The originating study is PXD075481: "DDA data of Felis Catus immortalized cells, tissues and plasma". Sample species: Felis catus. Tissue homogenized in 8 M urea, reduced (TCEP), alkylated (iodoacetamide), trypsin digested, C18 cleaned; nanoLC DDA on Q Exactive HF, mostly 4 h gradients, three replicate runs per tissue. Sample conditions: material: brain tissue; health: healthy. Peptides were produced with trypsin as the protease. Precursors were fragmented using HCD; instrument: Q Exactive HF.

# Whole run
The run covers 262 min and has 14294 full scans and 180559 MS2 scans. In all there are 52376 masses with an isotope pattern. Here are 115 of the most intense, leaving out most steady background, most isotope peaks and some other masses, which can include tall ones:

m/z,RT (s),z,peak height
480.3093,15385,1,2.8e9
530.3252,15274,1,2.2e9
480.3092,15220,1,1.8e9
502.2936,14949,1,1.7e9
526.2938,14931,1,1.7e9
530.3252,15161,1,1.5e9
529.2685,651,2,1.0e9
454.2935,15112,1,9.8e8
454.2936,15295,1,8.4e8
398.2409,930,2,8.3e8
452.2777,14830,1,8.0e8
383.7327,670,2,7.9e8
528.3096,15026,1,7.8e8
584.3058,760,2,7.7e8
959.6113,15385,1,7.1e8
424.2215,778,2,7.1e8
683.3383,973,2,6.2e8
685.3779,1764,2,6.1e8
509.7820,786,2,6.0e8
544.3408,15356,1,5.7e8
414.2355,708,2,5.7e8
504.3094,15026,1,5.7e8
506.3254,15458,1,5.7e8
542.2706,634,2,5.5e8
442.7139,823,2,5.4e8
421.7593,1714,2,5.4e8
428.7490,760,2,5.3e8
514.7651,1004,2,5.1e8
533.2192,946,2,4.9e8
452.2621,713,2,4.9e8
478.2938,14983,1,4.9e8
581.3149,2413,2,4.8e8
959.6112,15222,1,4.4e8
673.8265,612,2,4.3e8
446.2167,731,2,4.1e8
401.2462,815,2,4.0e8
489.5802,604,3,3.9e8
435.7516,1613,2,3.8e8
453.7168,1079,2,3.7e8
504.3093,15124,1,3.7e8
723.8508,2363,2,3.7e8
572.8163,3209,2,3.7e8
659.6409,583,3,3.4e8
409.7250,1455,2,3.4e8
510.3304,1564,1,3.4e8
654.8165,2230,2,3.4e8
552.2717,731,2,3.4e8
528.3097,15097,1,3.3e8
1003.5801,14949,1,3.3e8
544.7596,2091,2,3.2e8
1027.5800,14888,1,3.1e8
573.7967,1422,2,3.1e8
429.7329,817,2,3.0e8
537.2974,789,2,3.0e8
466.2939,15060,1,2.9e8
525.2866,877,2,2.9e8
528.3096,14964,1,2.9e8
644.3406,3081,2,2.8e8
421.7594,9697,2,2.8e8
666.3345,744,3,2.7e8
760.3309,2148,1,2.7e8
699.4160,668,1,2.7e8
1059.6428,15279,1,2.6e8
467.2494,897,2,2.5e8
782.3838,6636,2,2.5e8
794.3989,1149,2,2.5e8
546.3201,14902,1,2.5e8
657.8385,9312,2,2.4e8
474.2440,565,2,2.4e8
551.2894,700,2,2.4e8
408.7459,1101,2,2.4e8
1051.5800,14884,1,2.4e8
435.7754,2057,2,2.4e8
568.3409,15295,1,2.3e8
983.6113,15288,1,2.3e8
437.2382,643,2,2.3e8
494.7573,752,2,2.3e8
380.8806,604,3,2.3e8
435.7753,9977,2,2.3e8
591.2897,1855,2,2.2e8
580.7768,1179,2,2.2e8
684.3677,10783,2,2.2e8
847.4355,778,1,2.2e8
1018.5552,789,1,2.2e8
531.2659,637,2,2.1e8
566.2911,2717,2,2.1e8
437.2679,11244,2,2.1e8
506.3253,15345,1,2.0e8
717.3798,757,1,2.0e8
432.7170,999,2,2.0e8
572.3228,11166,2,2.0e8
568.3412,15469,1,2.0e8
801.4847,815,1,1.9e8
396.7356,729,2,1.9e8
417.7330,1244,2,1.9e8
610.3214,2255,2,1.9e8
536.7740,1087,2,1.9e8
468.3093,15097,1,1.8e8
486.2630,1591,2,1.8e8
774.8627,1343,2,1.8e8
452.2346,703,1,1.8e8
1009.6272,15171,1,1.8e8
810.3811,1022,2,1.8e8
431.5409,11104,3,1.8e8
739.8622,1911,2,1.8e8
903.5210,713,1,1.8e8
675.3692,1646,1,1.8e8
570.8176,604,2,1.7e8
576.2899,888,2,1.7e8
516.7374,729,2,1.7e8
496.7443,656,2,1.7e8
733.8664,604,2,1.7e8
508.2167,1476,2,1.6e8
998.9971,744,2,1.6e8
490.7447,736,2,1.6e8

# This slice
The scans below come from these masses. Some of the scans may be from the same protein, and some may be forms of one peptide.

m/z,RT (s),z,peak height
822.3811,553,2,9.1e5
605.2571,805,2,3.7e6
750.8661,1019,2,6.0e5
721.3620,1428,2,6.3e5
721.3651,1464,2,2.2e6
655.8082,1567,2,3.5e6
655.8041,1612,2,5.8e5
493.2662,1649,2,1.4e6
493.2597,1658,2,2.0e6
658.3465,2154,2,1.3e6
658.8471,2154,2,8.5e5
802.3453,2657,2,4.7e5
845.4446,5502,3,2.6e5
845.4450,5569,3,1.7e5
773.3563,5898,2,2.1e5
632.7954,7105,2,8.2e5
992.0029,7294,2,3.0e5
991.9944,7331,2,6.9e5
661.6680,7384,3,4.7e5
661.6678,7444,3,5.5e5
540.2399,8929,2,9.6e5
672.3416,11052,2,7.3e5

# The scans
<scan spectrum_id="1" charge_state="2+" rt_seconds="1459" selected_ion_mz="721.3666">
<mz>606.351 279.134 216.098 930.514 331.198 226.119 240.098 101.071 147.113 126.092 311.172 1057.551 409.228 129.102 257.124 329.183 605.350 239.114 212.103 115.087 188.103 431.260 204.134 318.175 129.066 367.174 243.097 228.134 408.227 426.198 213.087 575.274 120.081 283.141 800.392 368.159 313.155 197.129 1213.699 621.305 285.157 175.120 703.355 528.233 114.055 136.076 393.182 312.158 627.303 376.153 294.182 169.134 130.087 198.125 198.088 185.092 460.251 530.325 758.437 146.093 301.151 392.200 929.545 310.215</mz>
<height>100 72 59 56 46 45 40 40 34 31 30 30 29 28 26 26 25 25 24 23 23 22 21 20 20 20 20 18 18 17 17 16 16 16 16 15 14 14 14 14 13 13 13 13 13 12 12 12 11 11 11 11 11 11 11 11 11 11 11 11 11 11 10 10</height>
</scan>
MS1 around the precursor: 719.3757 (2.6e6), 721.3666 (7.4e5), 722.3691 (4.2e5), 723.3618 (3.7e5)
Annotation:
ion	m/z
y(1)	147.113
y(2)	204.134
y(3)	318.175
y(4)	431.260
y(5)	530.325
y(10)	1057.551
b(2)	257.124
y(1)-H2O	129.102
y(1)-NH3	130.087
y(3)-NH3	301.151
b(2)-H2O	239.114
b(2)-NH3	240.098
b(3)-H2O	367.174
b(3)-NH3	368.159
a(1)	101.071
internal LNG	285.157
internal PETEA	528.233
Assignment: QQQPETEAVLNGK
How sure: 99%
Competing matches: none found
Source protein: Methylosome subunit pICln (CLNS1A, A0ABI8AGU2)

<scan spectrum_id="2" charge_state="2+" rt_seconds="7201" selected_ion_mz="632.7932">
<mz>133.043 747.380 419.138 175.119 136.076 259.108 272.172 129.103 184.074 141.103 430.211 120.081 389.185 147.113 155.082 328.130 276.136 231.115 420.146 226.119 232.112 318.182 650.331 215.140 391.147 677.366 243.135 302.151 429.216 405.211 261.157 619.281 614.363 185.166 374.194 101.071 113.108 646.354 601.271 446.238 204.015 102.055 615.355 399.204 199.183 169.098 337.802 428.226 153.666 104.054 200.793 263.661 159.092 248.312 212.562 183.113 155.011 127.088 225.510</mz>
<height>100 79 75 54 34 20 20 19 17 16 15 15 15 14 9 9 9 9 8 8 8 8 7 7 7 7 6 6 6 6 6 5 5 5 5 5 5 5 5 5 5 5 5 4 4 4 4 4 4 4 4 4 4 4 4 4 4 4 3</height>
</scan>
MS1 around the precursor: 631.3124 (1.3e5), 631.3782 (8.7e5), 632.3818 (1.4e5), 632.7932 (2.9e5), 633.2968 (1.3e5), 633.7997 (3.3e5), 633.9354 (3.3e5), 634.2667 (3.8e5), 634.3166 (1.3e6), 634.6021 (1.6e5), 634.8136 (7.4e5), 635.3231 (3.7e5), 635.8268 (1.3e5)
Annotation:
ion	m/z
y(1)	147.113
y(2)	261.157
y(3)	318.182
y(4)	446.238
y(6)	650.331
y(7)	747.380
y(7)++	374.194
b(2)	259.108
b(3)	419.138
y(1)-H2O	129.103
y(4)-H2O	428.226
a(2)	231.115
a(3)	391.147
internal PGF	302.151
internal PGFQ	430.211
internal PGFQGN	601.271
Imm-Q	101.071
Imm-F	120.081
Imm-C(cam)	133.043
Assignment: [-17.0265]-QFC[+57.0215]VPGFQGNK
How sure: 99%
Competing matches: none found
Source protein: Choline transporter-like protein (SLC44A2, A0ABI8AKK4)

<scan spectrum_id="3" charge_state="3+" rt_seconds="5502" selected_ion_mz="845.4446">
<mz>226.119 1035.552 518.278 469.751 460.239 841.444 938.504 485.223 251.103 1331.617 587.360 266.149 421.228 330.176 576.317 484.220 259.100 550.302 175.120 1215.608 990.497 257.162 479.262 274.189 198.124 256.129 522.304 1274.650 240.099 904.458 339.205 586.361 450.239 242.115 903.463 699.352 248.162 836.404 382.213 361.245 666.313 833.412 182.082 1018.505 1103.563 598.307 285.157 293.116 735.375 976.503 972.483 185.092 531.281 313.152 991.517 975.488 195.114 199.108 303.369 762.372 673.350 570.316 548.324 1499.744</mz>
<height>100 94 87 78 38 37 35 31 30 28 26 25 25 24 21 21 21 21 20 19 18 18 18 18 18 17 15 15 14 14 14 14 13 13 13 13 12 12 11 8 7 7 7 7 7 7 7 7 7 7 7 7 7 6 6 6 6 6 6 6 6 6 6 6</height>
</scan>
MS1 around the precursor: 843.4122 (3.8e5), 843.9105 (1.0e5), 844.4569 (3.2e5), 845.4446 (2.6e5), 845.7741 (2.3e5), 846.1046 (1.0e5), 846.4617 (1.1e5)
Annotation:
ion	m/z
y(4)	460.239
y(5)	531.281
y(7)	673.350
y(9)	841.444
y(9)++	421.228
y(10)	938.504
y(10)++	469.751
y(11)	1035.552
y(11)++	518.278
b(4)	285.157
b(5)	382.213
b(6)	479.262
b(7)	550.302
b(15)	1274.650
b(17)	1499.744
y(11)-NH3	1018.505
a(4)	257.162
a(7)	522.304
internal PS	185.092
internal PP	195.114
internal PQ-CO	198.124
internal PT	199.108
internal PQ	226.119
internal APS	256.129
internal PPA	266.149
internal SPQ	313.152
internal PPAPS	450.239
Assignment: GGGLPPAPSPTSPASPQPPPAAAAPSEK
How sure: 90%
Competing matches: none found
Source protein: SAM domain-containing protein (ATN1, A0ABI8AKC9)

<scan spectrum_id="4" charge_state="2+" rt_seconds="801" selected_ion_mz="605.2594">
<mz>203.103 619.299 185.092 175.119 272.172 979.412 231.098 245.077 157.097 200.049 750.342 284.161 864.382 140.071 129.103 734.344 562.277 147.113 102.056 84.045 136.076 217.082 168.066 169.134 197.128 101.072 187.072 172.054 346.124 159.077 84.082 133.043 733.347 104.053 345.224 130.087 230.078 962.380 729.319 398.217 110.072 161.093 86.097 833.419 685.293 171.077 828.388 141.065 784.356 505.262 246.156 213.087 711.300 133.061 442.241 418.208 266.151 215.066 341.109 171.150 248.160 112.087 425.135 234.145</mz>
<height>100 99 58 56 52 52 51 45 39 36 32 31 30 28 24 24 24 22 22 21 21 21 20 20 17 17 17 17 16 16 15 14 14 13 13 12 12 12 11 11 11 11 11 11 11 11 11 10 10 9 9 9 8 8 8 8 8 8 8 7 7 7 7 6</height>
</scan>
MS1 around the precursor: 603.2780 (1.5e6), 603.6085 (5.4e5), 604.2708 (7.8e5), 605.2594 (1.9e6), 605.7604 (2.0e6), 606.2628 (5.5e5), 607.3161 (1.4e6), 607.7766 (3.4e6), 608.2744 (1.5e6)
Annotation:
ion	m/z
y(1)	175.119
y(3)	345.224
y(5)	562.277
y(6)	619.299
y(7)	750.342
y(8)	864.382
y(9)	979.412
b(2)	231.098
b(3)	346.124
y(9)-NH3	962.380
b(2)-H2O	213.087
a(2)	203.103
Imm-E-H2O	84.045
Imm-L/I	86.097
Imm-E	102.056
Imm-M	104.053
Imm-R-NH3	112.087
Imm-C(cam)	133.043
Assignment: TEDNMGGC[+57.0215]GIR
How sure: 99%
Competing matches: none found
Source protein: Hyaluronan/mRNA-binding protein domain-containing protein (HABP4, A0ABI7WGG9)

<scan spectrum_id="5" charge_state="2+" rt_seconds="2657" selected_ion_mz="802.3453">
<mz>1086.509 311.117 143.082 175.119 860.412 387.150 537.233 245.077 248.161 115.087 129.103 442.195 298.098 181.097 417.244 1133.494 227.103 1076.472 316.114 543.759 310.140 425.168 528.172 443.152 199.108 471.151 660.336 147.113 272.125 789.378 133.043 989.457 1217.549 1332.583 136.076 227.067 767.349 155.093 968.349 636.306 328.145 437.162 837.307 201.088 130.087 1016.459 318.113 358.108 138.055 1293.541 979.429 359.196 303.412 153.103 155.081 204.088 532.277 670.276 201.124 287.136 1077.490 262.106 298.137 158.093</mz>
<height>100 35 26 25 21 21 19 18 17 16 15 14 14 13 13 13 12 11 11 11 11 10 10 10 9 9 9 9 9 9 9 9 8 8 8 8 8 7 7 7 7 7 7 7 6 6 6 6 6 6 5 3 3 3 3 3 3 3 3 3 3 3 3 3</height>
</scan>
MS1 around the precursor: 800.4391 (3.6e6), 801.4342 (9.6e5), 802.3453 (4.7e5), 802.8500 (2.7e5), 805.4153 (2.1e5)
Annotation:
ion	m/z
y(1)	175.119
y(3)	417.244
y(4)	532.277
y(5)	660.336
y(6)	789.378
y(7)	860.412
y(8)	989.457
y(9)	1086.509
y(9)++	543.759
y(10)	1217.549
y(11)	1332.583
b(2)	143.082
b(3)	272.125
b(4)	387.150
y(1)-NH3	158.093
y(2)-NH3	287.136
a(2)	115.087
internal PE-CO	199.108
internal AE	201.088
internal ED-H2O	227.067
internal PE	227.103
internal ED	245.077
internal AED	316.114
Assignment: AAEDMPEAEQDLER
How sure: 99%
Competing matches: none found
Source protein: Amyloid beta precursor protein binding family A member 1 (APBA1, A0ABI7ZPB8)

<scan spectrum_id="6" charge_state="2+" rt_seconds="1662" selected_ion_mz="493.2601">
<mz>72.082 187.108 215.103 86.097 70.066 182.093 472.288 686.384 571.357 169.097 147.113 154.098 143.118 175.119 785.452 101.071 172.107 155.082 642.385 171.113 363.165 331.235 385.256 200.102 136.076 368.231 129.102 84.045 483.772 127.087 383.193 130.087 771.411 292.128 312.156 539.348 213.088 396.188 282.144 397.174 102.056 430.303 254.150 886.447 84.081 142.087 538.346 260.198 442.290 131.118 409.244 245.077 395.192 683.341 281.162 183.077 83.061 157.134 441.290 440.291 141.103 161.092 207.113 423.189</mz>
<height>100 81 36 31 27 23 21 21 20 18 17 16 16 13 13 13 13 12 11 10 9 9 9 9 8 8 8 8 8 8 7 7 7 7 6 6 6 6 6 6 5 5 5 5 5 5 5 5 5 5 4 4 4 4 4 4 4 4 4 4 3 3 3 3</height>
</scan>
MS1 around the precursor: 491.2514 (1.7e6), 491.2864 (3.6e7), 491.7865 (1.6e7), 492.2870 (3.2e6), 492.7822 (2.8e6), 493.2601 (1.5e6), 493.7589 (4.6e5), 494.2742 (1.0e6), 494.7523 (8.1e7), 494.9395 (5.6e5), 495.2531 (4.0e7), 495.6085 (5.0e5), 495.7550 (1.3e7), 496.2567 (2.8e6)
Annotation:
ion	m/z
y(1)	147.113
y(2)	260.198
y(3)	331.235
y(4)	430.303
y(6)	642.385
y(8)	886.447
b(2)	215.103
y(1)-H2O	129.102
y(1)-NH3	130.087
b(4)-H2O	423.189
a(2)	187.108
internal VA-CO	143.118
internal VA	171.113
internal PD	213.088
internal DE	245.077
internal PDV	312.156
internal PDVA	383.193
Imm-P	70.066
Imm-V	72.082
Imm-E-H2O	84.045
Imm-K-NH3	84.081
Imm-L/I	86.097
Imm-E	102.056
Assignment: VDEPDVALK
How sure: 99%
Competing matches: none found
Source protein: Protein transport protein Sec31A (SEC31A, A0ABI7YAX8)

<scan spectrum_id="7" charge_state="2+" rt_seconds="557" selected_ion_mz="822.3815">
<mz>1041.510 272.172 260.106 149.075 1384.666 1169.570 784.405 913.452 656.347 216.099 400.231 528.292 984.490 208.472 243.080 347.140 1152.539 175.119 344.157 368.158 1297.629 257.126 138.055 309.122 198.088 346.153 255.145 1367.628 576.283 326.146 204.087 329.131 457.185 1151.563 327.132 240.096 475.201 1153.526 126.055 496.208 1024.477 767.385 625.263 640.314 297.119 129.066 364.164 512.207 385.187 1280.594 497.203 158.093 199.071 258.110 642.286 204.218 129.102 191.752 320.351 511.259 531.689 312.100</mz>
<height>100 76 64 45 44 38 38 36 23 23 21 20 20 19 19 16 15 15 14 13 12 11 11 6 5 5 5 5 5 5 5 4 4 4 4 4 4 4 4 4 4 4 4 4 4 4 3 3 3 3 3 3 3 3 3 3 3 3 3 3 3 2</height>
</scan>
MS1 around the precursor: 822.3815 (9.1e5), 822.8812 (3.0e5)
Annotation:
ion	m/z
y(1)	175.119
y(2)	272.172
y(3)	400.231
y(4)	528.292
y(5)	656.347
y(6)	784.405
y(7)	913.452
y(8)	984.490
y(9)	1041.510
y(10)	1169.570
y(11)	1297.629
y(12)	1384.666
b(2)	260.106
b(3)	347.140
b(4)	475.201
y(1)-NH3	158.093
y(2)-NH3	255.145
y(4)-NH3	511.259
y(6)-NH3	767.385
y(9)-NH3	1024.477
y(10)-H2O	1151.563
y(10)-NH3	1152.539
y(10)-H2O++	576.283
y(11)-NH3	1280.594
y(11)-H2O++	640.314
y(12)-NH3	1367.628
b(2)-NH3	243.080
b(3)-H2O	329.131
b(4)-H2O	457.185
internal GA	129.066
internal QS-H2O	198.088
internal QS	216.099
internal QQ	257.126
internal EQ	258.110
internal QSQ-H2O	326.146
internal QSQ	344.157
internal QQQ	385.187
Assignment: MQSQQGAEQQQQPR
How sure: 99%
Competing matches: none found
Source protein: Protein transport protein Sec31A (SEC31A, A0ABI7YAX8)

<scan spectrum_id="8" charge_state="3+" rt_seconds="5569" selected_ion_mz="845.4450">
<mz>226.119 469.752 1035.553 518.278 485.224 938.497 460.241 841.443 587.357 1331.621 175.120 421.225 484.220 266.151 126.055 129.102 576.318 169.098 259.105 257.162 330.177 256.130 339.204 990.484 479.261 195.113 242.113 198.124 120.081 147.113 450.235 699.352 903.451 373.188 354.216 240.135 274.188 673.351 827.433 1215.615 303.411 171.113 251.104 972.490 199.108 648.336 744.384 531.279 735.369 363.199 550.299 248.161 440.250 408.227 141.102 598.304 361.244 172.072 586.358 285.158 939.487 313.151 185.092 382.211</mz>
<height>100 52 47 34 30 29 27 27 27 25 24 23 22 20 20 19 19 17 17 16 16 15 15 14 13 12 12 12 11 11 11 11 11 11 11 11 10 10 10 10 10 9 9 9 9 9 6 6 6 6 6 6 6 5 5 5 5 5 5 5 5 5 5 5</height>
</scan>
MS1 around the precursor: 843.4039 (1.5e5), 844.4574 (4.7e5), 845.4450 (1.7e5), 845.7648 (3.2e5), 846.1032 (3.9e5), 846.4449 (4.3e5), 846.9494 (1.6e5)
The same precursor as scan 3. Recurring here: scan 3's y(5), y(7), y(9), y(9)++, y(10), y(10)++, y(11) and y(11)++.
Annotation:
ion	m/z
y(1)	147.113
y(4)	460.241
y(5)	531.279
y(7)	673.351
y(8)	744.384
y(9)	841.443
y(9)++	421.225
y(10)	938.497
y(10)++	469.752
y(11)	1035.553
y(11)++	518.278
b(3)	172.072
b(4)	285.158
b(5)	382.211
b(6)	479.261
b(7)	550.299
y(1)-H2O	129.102
a(4)	257.162
a(5)	354.216
internal PAA	240.135
internal APS	256.130
internal PPA	266.151
internal SPQ	313.151
internal PPAAA	408.227
internal PPAPS	450.235
Assignment: GGGLPPAPSPTSPASPQPPPAAAAPSEK
How sure: 90%
Competing matches: none found
Source protein: SAM domain-containing protein (ATN1, A0ABI8AKC9)

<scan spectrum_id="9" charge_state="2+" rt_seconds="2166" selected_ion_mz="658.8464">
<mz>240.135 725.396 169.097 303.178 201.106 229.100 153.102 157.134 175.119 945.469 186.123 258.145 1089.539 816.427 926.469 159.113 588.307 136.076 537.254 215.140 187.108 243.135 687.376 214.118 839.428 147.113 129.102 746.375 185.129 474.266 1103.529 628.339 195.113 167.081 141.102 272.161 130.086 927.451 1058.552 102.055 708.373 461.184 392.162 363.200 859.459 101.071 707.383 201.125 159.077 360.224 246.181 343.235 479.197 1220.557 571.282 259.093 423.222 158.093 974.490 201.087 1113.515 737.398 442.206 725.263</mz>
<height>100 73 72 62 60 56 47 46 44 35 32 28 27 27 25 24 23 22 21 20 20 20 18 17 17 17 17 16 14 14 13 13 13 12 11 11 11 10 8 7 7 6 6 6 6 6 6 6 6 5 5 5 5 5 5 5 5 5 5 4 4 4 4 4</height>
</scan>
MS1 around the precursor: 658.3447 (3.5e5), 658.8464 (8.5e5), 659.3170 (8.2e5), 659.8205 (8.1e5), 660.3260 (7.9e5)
Annotation:
ion	m/z
y(1)	147.113
y(2)	246.181
y(3)	360.224
y(4)	474.266
y(5)	588.307
y(6)	687.376
y(7)	816.427
y(8)	945.469
y(9)	1058.552
b(2)	187.108
b(3)	258.145
y(1)-H2O	129.102
y(1)-NH3	130.086
y(5)-NH3	571.282
y(8)-H2O	927.451
b(2)-H2O	169.097
b(3)-H2O	240.135
a(2)	159.113
internal SAI	272.161
internal VNNN	442.206
Imm-E	102.055
Assignment: VSAIEEVNNNVK selected as M+1
How sure: 99%
Competing matches: none found
Source protein: Golgi associated, gamma adaptin ear containing, ARF binding protein 1 (GGA1, A0ABI8A1A9)

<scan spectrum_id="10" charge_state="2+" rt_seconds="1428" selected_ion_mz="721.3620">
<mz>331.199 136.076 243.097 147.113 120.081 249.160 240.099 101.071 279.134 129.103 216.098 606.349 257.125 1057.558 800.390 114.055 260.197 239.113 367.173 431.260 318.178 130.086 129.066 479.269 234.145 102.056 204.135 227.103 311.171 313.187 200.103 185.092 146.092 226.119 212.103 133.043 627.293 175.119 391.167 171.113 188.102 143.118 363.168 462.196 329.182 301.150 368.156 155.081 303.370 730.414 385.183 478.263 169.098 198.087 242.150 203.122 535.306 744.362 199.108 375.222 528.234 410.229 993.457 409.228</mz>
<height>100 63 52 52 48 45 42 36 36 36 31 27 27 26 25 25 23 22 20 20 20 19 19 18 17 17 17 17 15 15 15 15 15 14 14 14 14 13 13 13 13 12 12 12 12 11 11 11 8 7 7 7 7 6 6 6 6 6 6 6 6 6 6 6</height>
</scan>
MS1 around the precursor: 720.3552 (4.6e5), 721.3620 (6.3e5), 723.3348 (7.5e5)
Same precursor as scan 1. Shared peaks include scan 1's b(2), y(1), y(2), y(3), y(4) and y(10).
Annotation:
ion	m/z
y(1)	147.113
y(2)	204.135
y(3)	318.178
y(4)	431.260
y(7)	730.414
y(10)	1057.558
b(2)	257.125
b(3)	385.183
y(1)-H2O	129.103
y(1)-NH3	130.086
y(3)-NH3	301.150
b(2)-H2O	239.113
b(2)-NH3	240.099
b(3)-H2O	367.173
b(3)-NH3	368.156
b(9)-H2O	993.457
a(1)	101.071
internal PETEA	528.234
Imm-E	102.056
Assignment: QQQPETEAVLNGK
How sure: 99%
Competing matches: none found
Source protein: Methylosome subunit pICln (CLNS1A, A0ABI8AGU2)

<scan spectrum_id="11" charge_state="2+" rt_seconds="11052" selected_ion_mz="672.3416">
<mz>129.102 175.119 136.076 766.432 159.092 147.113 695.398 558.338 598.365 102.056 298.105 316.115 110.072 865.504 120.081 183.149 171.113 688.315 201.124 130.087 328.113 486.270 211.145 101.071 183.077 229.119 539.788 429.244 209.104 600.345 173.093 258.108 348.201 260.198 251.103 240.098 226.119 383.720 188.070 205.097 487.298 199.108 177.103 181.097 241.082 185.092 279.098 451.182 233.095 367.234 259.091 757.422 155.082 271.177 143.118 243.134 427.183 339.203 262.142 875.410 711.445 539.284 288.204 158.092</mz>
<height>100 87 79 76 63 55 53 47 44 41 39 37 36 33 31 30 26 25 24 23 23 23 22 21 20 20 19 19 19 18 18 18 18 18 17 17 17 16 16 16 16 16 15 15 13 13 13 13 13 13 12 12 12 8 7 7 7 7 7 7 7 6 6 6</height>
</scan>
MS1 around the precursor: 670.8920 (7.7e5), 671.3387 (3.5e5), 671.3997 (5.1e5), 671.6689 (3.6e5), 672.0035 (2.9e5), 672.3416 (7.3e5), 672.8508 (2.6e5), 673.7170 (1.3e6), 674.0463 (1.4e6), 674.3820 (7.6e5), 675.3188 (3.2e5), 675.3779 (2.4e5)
Annotation:
ion	m/z
y(1)	175.119
y(2)	288.204
y(4)	487.298
y(5)	558.338
y(6)	695.398
y(6)++	348.201
y(7)	766.432
y(7)++	383.720
y(8)	865.504
b(3)	316.115
y(1)-NH3	158.092
y(2)-NH3	271.177
b(2)-H2O	183.077
b(3)-H2O	298.105
a(1)	102.056
a(2)	173.093
internal VA-CO	143.118
internal VA	171.113
internal AH	209.104
internal DY-CO	251.103
internal DY	279.098
Imm-Q	101.071
Imm-H	110.072
Imm-Y	136.076
Assignment: EADYVAHAAQLR
How sure: 99%
Competing matches: none found
Source protein: Heme-binding protein 1 (HEBP1, A0ABI7ZAY5)

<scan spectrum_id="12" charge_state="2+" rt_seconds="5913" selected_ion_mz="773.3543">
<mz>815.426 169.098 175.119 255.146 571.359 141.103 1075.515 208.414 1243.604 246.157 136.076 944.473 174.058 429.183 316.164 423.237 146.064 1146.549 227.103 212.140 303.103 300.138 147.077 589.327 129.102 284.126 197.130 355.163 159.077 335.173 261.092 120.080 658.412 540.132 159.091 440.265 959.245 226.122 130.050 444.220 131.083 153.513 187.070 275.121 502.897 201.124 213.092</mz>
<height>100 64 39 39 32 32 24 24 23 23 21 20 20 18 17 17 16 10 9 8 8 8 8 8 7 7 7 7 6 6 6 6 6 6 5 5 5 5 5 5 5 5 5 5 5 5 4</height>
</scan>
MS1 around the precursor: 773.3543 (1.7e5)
Annotation:
ion	m/z
y(1)	175.119
y(2)	246.157
y(5)	589.327
y(7)	815.426
y(8)	944.473
y(9)	1075.515
y(10)	1146.549
y(11)	1243.604
b(1)	174.058
b(2)	303.103
a(1)	146.064
internal PA-CO	141.103
internal PA	169.098
internal EP	227.103
internal ME	261.092
internal PAM	300.138
internal EPAM	429.183
Assignment: [+42.0106]-MEPAMEPETLEAR
How sure: 99%
Competing matches: none found
Source protein: Golgi associated, gamma adaptin ear containing, ARF binding protein 1 (GGA1, A0ABI8A1A9)

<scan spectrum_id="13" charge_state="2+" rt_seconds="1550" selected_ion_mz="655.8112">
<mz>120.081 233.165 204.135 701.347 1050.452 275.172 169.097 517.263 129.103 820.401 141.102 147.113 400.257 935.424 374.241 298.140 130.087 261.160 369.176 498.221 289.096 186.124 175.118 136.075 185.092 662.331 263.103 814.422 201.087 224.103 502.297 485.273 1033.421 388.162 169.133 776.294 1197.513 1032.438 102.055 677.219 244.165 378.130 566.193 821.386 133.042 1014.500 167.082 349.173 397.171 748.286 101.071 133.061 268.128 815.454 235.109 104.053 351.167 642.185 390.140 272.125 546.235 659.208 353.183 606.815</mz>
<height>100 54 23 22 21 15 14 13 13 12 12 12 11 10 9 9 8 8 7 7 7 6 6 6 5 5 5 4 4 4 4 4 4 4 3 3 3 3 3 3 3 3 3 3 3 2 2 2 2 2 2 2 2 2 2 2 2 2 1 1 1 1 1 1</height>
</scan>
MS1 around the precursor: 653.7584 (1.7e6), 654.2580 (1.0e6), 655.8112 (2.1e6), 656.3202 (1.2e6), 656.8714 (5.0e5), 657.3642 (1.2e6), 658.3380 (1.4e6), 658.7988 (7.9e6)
Annotation:
ion	m/z
y(1)	147.113
y(2)	204.135
y(3)	275.172
y(4)	374.241
y(5)	502.297
y(6)	662.331
y(8)	820.401
y(9)	935.424
y(10)	1050.452
y(11)	1197.513
b(2)	261.160
y(1)-H2O	129.103
y(1)-NH3	130.087
y(2)-H2O	186.124
y(5)-NH3	485.273
y(10)-H2O	1032.438
y(10)-NH3	1033.421
a(2)	233.165
internal FD-CO	235.109
internal FD	263.103
internal C[+57.0215]Q	289.096
internal FDD	378.130
internal C[+57.0215]QV	388.162
Imm-Q	101.071
Imm-F	120.081
Imm-C(cam)	133.042
Assignment: IFDDGTC[+57.0215]QVAGK
How sure: 99%
Competing matches: none found
Source protein: Choline transporter-like protein (SLC44A2, A0ABI8AKK4)

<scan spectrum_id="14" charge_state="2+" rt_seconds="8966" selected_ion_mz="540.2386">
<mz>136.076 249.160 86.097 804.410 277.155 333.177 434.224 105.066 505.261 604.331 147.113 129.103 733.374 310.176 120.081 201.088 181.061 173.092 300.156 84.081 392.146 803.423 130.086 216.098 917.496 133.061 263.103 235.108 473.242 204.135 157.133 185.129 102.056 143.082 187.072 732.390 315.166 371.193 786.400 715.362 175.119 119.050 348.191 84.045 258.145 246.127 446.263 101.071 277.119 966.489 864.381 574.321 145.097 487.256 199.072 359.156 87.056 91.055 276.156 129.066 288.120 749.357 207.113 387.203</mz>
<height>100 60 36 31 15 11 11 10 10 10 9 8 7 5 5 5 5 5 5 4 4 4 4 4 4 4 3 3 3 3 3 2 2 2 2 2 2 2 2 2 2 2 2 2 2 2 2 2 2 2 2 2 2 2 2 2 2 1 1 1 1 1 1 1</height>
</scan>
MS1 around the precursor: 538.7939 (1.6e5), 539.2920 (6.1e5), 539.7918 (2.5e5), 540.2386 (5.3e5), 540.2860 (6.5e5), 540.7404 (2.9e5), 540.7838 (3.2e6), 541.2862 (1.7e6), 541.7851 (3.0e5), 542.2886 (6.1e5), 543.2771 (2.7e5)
Annotation:
ion	m/z
y(1)	147.113
y(2)	310.176
y(3)	473.242
y(5)	749.357
y(6)	864.381
b(2)	216.098
y(1)-H2O	129.103
y(1)-NH3	130.086
b(2)-NH3	199.072
internal DFE	392.146
Imm-E-H2O	84.045
Imm-K-NH3	84.081
Imm-Q	101.071
Imm-E	102.056
Imm-F	120.081
Imm-Y	136.076
Assignment: SQDFEYYK
How sure: 95%
Competing matches: none found
Source protein: Choline transporter-like protein (SLC44A2, A0ABI8AKK4)
Probable co-eluting peptide: YLAEVATGEK (2+, m/z 540.78): y(2) 276.156, b(2) 277.155, y(3) 333.177, b(3) 348.191, y(4) 434.224, y(5) 505.261, y(6) 604.331, y(7) 733.374, y(8) 804.410, y(9) 917.496

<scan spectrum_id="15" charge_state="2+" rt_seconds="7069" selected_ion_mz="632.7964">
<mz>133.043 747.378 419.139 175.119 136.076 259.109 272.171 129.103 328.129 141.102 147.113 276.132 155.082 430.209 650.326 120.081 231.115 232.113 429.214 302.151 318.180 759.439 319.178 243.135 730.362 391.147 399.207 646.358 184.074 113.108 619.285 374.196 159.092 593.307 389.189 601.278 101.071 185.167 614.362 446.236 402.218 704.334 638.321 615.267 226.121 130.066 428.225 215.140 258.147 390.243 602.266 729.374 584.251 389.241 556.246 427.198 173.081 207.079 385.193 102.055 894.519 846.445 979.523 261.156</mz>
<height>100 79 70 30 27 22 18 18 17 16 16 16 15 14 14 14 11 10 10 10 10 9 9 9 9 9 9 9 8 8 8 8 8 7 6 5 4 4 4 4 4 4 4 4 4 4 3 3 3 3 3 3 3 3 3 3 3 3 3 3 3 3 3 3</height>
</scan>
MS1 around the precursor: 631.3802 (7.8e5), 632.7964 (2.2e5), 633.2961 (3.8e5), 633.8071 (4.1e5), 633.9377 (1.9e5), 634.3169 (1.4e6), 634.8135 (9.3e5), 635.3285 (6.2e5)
Same precursor as scan 2, but 2 min earlier. Recurring here: scan 2's b(3), y(1), y(2), y(3), y(4), y(6), y(7) and y(7)++.
Annotation:
ion	m/z
y(1)	147.113
y(2)	261.156
y(3)	318.180
y(4)	446.236
y(5)	593.307
y(6)	650.326
y(7)	747.378
y(7)++	374.196
y(8)	846.445
b(2)	259.109
b(3)	419.139
b(5)	615.267
y(1)-H2O	129.103
y(4)-H2O	428.225
y(4)-NH3	429.214
y(7)-NH3	730.362
a(2)	231.115
a(3)	391.147
internal PGF	302.151
internal PGFQ	430.209
internal PGFQGN	601.278
Imm-Q	101.071
Imm-F	120.081
Imm-C(cam)	133.043
Assignment: [-17.0265]-QFC[+57.0215]VPGFQGNK
How sure: 99%
Competing matches: none found
Source protein: Choline transporter-like protein (SLC44A2, A0ABI8AKK4)

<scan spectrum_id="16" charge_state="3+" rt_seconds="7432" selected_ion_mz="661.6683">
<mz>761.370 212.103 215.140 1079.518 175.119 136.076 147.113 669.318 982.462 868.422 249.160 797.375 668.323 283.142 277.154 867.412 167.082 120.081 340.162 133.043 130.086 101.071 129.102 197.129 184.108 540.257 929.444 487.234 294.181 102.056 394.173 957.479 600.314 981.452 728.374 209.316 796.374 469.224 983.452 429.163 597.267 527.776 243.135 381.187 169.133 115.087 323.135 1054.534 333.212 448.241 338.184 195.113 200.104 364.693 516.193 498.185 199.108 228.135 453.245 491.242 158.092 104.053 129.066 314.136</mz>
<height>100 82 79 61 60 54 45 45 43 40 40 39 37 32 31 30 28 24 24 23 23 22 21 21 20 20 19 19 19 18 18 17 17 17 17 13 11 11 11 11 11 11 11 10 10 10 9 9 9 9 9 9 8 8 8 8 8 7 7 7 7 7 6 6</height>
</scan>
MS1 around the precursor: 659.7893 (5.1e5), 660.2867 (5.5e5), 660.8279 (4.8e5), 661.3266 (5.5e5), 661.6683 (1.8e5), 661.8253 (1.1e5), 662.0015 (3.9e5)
Annotation:
ion	m/z
y(1)	147.113
y(3)	333.212
y(4)	448.241
y(7)	761.370
y(7)++	381.187
y(9)	957.479
y(10)	1054.534
y(10)++	527.776
b(4)	453.245
b(5)	600.314
b(6)	728.374
b(8)	929.444
y(1)-H2O	129.102
y(1)-NH3	130.086
internal PPV	294.181
internal PTD	314.136
internal PNQ	340.162
internal PTDD	429.163
internal PTDDS	516.193
Imm-Q	101.071
Imm-F	120.081
Assignment: IPNQFQSNPPVPTDDSVK
How sure: 99%
Competing matches: none found
Source protein: Heme-binding protein 1 (HEBP1, A0ABI7ZAY5)
Probable co-eluting peptide: LEPNAQAQMYR (2+, m/z 660.83): y(1) 175.119, b(2) 243.135, y(2) 338.184, y(3) 469.224, y(5) 668.323, y(6) 796.374, y(7) 867.412, y(8) 981.452

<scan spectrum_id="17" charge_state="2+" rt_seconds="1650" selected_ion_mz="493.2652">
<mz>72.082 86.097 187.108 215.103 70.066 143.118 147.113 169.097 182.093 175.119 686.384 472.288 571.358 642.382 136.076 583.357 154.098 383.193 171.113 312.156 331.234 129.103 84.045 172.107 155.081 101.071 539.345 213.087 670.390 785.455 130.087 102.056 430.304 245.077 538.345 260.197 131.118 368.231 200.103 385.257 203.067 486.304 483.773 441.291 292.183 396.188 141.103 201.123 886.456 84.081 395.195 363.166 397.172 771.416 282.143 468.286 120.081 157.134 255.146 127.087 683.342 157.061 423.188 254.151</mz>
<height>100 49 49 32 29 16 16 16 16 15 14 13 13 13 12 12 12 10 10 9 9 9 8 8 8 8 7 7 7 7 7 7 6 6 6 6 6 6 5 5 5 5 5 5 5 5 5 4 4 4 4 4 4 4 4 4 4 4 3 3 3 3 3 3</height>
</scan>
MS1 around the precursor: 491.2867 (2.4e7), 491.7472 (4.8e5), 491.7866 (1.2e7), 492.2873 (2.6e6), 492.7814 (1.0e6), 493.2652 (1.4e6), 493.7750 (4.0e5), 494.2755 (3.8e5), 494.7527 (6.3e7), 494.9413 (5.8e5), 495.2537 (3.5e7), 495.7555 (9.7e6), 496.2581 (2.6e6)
The same precursor as scan 6 and at about the same time. The peaks in common include scan 6's b(2), y(1), y(2), y(3), y(4), y(6) and y(8).
Annotation:
ion	m/z
y(1)	147.113
y(2)	260.197
y(3)	331.234
y(4)	430.304
y(6)	642.382
y(8)	886.456
b(2)	215.103
y(1)-H2O	129.103
y(1)-NH3	130.087
b(4)-H2O	423.188
a(2)	187.108
internal VA-CO	143.118
internal VA	171.113
internal PD	213.087
internal DE	245.077
internal PDV	312.156
internal PDVA	383.193
Imm-P	70.066
Imm-V	72.082
Imm-E-H2O	84.045
Imm-K-NH3	84.081
Imm-L/I	86.097
Imm-E	102.056
Assignment: VDEPDVALK
How sure: 99%
Competing matches: none found
Source protein: Protein transport protein Sec31A (SEC31A, A0ABI7YAX8)

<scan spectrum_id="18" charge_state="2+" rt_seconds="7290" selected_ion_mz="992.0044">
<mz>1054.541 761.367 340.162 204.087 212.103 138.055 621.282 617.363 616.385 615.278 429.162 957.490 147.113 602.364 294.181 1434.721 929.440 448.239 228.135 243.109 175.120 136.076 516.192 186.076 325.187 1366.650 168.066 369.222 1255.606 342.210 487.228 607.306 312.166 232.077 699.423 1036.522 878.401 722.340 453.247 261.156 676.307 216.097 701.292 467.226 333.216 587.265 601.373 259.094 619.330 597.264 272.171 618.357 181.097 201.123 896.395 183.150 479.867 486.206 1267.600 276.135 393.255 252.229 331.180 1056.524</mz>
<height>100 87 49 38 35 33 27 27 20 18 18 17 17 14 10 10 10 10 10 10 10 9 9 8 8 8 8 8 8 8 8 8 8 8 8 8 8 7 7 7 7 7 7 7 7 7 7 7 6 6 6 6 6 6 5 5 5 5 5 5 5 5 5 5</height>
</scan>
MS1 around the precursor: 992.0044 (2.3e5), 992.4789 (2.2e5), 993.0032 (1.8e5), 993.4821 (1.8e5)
Same neutral mass as scan 16, at another charge, but 2 min earlier. Recurring here: that scan's b(4), b(8), y(1), y(3), y(4), y(7), y(9) and y(10).
Annotation:
ion	m/z
y(1)	147.113
y(3)	333.216
y(4)	448.239
y(7)	761.367
y(9)	957.490
y(10)	1054.541
y(12)	1255.606
b(3)	325.187
b(4)	453.247
b(8)	929.440
y(10)-H2O	1036.522
y(13)-NH3	1366.650
a(2)	183.150
internal PPV	294.181
internal PNQ	340.162
internal PTDD	429.162
internal PNQF	487.228
internal PTDDS	516.192
internal PPVPTD	607.306
Assignment: IPNQFQSNPPVPTDDSVK
How sure: 99%
Competing matches: none found
Source protein: Heme-binding protein 1 (HEBP1, A0ABI7ZAY5)

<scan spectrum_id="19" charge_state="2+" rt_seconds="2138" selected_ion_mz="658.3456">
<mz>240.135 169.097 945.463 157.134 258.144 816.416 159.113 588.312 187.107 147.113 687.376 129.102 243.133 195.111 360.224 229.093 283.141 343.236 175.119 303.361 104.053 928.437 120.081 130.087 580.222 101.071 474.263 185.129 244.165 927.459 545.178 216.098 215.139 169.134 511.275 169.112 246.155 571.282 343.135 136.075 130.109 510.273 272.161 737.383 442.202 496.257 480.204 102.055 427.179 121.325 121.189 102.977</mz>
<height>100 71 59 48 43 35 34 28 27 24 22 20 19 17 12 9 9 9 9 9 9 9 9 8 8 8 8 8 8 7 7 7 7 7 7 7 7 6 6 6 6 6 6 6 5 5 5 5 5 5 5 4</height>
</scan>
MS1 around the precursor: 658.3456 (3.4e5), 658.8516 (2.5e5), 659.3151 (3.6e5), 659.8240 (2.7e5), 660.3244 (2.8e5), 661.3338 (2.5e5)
Annotation:
ion	m/z
y(1)	147.113
y(3)	360.224
y(4)	474.263
y(5)	588.312
y(6)	687.376
y(7)	816.416
y(8)	945.463
b(2)	187.107
b(3)	258.144
y(1)-H2O	129.102
y(1)-NH3	130.087
y(5)-NH3	571.282
y(8)-H2O	927.459
y(8)-NH3	928.437
b(2)-H2O	169.097
b(3)-H2O	240.135
a(2)	159.113
internal AI-CO	157.134
internal AI	185.129
internal IE-CO	215.139
internal NN	229.093
internal IE	243.133
internal SAI	272.161
internal NNN	343.135
internal VNNN	442.202
Imm-E	102.055
Assignment: VSAIEEVNNNVK
How sure: 99%
Competing matches: none found
Source protein: Golgi associated, gamma adaptin ear containing, ARF binding protein 1 (GGA1, A0ABI8A1A9)

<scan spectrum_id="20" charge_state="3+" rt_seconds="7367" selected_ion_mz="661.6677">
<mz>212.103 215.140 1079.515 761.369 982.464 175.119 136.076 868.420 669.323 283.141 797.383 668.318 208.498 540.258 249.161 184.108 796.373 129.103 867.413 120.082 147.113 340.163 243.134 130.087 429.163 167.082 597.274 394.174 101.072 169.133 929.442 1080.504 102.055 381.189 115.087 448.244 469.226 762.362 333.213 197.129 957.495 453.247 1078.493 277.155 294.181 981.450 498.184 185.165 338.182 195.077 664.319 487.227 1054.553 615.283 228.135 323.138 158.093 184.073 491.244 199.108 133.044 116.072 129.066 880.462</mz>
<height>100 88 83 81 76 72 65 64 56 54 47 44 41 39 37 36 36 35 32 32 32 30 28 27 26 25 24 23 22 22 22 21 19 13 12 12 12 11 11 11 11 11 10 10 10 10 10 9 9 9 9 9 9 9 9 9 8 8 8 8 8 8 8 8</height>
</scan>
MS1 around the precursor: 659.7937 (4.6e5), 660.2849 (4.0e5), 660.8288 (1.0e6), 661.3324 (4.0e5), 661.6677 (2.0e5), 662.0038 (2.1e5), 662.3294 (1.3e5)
Same precursor as scan 16. Shared peaks include that scan's b(8), y(1), y(3), y(4), y(7), y(7)++, y(9) and y(10).
Annotation:
ion	m/z
y(1)	147.113
y(3)	333.213
y(4)	448.244
y(6)	664.319
y(7)	761.369
y(7)++	381.189
y(9)	957.495
y(10)	1054.553
b(4)	453.247
b(8)	929.442
y(1)-H2O	129.103
y(1)-NH3	130.087
b(7)-H2O	797.383
Imm-Q	101.072
Imm-F	120.082
Assignment: IPNQFQSNPPVPTDDSVK
How sure: 90%
Competing matches: none found
Source protein: Heme-binding protein 1 (HEBP1, A0ABI7ZAY5)

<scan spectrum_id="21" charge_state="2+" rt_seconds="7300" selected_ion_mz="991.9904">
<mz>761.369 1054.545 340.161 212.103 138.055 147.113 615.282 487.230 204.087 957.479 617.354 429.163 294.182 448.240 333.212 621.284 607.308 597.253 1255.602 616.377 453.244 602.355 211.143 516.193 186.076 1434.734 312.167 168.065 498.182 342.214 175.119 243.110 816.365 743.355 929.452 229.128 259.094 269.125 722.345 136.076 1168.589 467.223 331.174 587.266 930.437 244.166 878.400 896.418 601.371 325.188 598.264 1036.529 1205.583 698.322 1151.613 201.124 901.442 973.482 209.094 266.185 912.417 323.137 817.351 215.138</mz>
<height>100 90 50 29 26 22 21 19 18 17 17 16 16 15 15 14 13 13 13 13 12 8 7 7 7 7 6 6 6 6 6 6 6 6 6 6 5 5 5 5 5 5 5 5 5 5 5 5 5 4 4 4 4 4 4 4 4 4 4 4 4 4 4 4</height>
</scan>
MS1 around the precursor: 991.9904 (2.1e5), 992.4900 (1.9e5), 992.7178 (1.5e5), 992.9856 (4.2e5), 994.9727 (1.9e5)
Same neutral mass as scan 20, in a different charge state. The peaks in common include scan 20's b(4), b(8), y(1), y(3), y(4), y(7), y(9) and y(10).
Annotation:
ion	m/z
y(1)	147.113
y(3)	333.212
y(4)	448.240
y(7)	761.369
y(9)	957.479
y(10)	1054.545
y(11)	1168.589
y(12)	1255.602
b(2)	211.143
b(3)	325.188
b(4)	453.244
b(8)	929.452
y(7)-H2O	743.355
y(10)-H2O	1036.529
y(16)-NH3++	878.400
b(8)-NH3	912.417
b(11)-NH3	1205.583
internal PN	212.103
internal NQ	243.110
internal PPV	294.182
internal PNQ	340.161
internal PTDD	429.163
internal PNQF	487.230
internal PTDDS	516.193
internal PPVPTD	607.308
Assignment: IPNQFQSNPPVPTDDSVK
How sure: 99%
Competing matches: none found
Source protein: Heme-binding protein 1 (HEBP1, A0ABI7ZAY5)

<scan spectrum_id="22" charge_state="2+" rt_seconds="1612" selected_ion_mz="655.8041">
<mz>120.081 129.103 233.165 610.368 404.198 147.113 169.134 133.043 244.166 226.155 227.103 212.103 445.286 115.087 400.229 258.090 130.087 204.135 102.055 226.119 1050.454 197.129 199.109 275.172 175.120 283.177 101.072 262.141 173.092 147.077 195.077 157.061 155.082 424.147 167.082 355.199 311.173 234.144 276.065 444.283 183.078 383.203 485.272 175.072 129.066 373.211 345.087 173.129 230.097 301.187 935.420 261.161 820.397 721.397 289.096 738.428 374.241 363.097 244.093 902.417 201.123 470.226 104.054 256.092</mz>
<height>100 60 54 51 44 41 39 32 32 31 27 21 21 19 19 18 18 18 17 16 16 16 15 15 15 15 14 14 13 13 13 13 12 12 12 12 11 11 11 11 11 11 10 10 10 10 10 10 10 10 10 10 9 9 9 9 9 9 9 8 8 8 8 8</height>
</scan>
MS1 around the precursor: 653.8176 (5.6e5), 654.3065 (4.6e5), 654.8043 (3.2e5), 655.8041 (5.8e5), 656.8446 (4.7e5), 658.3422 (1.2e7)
The same precursor as scan 13. Recurring here: scan 13's b(2), y(1), y(2), y(3), y(4), y(8), y(9) and y(10).
Annotation:
ion	m/z
y(1)	147.113
y(2)	204.135
y(3)	275.172
y(4)	374.241
y(8)	820.397
y(9)	935.420
y(10)	1050.454
b(2)	261.161
y(1)-H2O	129.103
y(1)-NH3	130.087
y(5)-NH3	485.272
a(2)	233.165
Imm-Q	101.072
Imm-F	120.081
Imm-C(cam)	133.043
Assignment: IFDDGTC[+57.0215]QVAGK
How sure: 99%
Competing matches: none found
Source protein: Choline transporter-like protein (SLC44A2, A0ABI8AKK4)

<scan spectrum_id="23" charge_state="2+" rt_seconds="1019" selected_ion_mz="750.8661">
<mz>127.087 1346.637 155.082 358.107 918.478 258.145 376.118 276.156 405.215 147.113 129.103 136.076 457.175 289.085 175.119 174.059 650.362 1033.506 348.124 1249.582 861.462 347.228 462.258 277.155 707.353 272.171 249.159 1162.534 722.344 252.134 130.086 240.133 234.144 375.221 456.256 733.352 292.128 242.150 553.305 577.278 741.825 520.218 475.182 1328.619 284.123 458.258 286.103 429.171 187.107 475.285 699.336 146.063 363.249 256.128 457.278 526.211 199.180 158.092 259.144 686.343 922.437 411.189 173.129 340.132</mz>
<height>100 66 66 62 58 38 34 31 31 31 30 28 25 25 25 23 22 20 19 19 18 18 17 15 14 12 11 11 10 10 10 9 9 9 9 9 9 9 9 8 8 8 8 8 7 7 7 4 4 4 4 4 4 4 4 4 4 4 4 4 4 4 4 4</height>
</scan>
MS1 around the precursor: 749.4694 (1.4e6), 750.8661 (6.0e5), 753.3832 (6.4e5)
Annotation:
ion	m/z
y(1)	175.119
y(2)	272.171
y(4)	456.256
y(5)	553.305
y(6)	650.362
y(9)	861.462
y(10)	918.478
y(11)	1033.506
y(12)	1162.534
y(13)	1249.582
y(14)	1346.637
y(15)++	722.344
b(2)	155.082
b(3)	252.134
y(1)-NH3	158.092
y(14)-H2O	1328.619
a(2)	127.087
internal PPSE	411.189
internal PPSED	526.211
Assignment: GPPSEDGPGGPPPSPR
How sure: 99%
Competing matches: none found
Source protein: SAM domain-containing protein (ATN1, A0ABI8AKC9)

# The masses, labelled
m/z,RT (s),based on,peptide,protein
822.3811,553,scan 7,MQSQQGAEQQQQPR,SEC31A
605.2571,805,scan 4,TEDNMGGC[+57.0215]GIR,HABP4
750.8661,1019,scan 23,GPPSEDGPGGPPPSPR,ATN1
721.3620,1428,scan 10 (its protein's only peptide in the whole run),QQQPETEAVLNGK,CLNS1A (rests on one peptide)
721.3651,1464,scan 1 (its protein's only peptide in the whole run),QQQPETEAVLNGK,CLNS1A (rests on one peptide)
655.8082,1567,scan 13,IFDDGTC[+57.0215]QVAGK,SLC44A2
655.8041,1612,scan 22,IFDDGTC[+57.0215]QVAGK,SLC44A2
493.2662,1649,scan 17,VDEPDVALK,SEC31A
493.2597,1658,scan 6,VDEPDVALK,SEC31A
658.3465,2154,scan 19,VSAIEEVNNNVK,GGA1
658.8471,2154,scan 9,VSAIEEVNNNVK selected as M+1,GGA1
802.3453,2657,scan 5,AAEDMPEAEQDLER,APBA1
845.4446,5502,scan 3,GGGLPPAPSPTSPASPQPPPAAAAPSEK,ATN1
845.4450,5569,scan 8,GGGLPPAPSPTSPASPQPPPAAAAPSEK,ATN1
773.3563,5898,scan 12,[+42.0106]-MEPAMEPETLEAR,GGA1
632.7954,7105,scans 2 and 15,[-17.0265]-QFC[+57.0215]VPGFQGNK,SLC44A2
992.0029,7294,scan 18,IPNQFQSNPPVPTDDSVK,HEBP1
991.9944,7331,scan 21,IPNQFQSNPPVPTDDSVK,HEBP1
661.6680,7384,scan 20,IPNQFQSNPPVPTDDSVK,HEBP1
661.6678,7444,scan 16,IPNQFQSNPPVPTDDSVK,HEBP1
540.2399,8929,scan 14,SQDFEYYK,SLC44A2
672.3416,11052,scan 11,EADYVAHAAQLR,HEBP1

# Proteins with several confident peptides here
- Scans 2, 13, 14, 15 and 22: 3 peptides of Choline transporter-like protein (SLC44A2, A0ABI8AKK4). These scans cover residues 129-147 and 395-406 of its 711 residues.
- Scans 3, 8 and 23: 2 peptides of SAM domain-containing protein (ATN1, A0ABI8AKC9). These scans cover residues 316-343 and 718-733 of its 1371 residues.
- Scans 6, 7 and 17: 2 peptides of Protein transport protein Sec31A (SEC31A, A0ABI7YAX8). These scans cover residues 412-425 and 511-519 of its 1234 residues.
- Scans 9, 12 and 19: 2 peptides of Golgi associated, gamma adaptin ear containing, ARF binding protein 1 (GGA1, A0ABI8A1A9). These scans cover residues 1-13 and 328-339 of its 749 residues.
- Scans 11, 16, 18, 20 and 21: 2 peptides of Heme-binding protein 1 (HEBP1, A0ABI7ZAY5). These scans cover residues 104-121 and 177-188 of its 225 residues.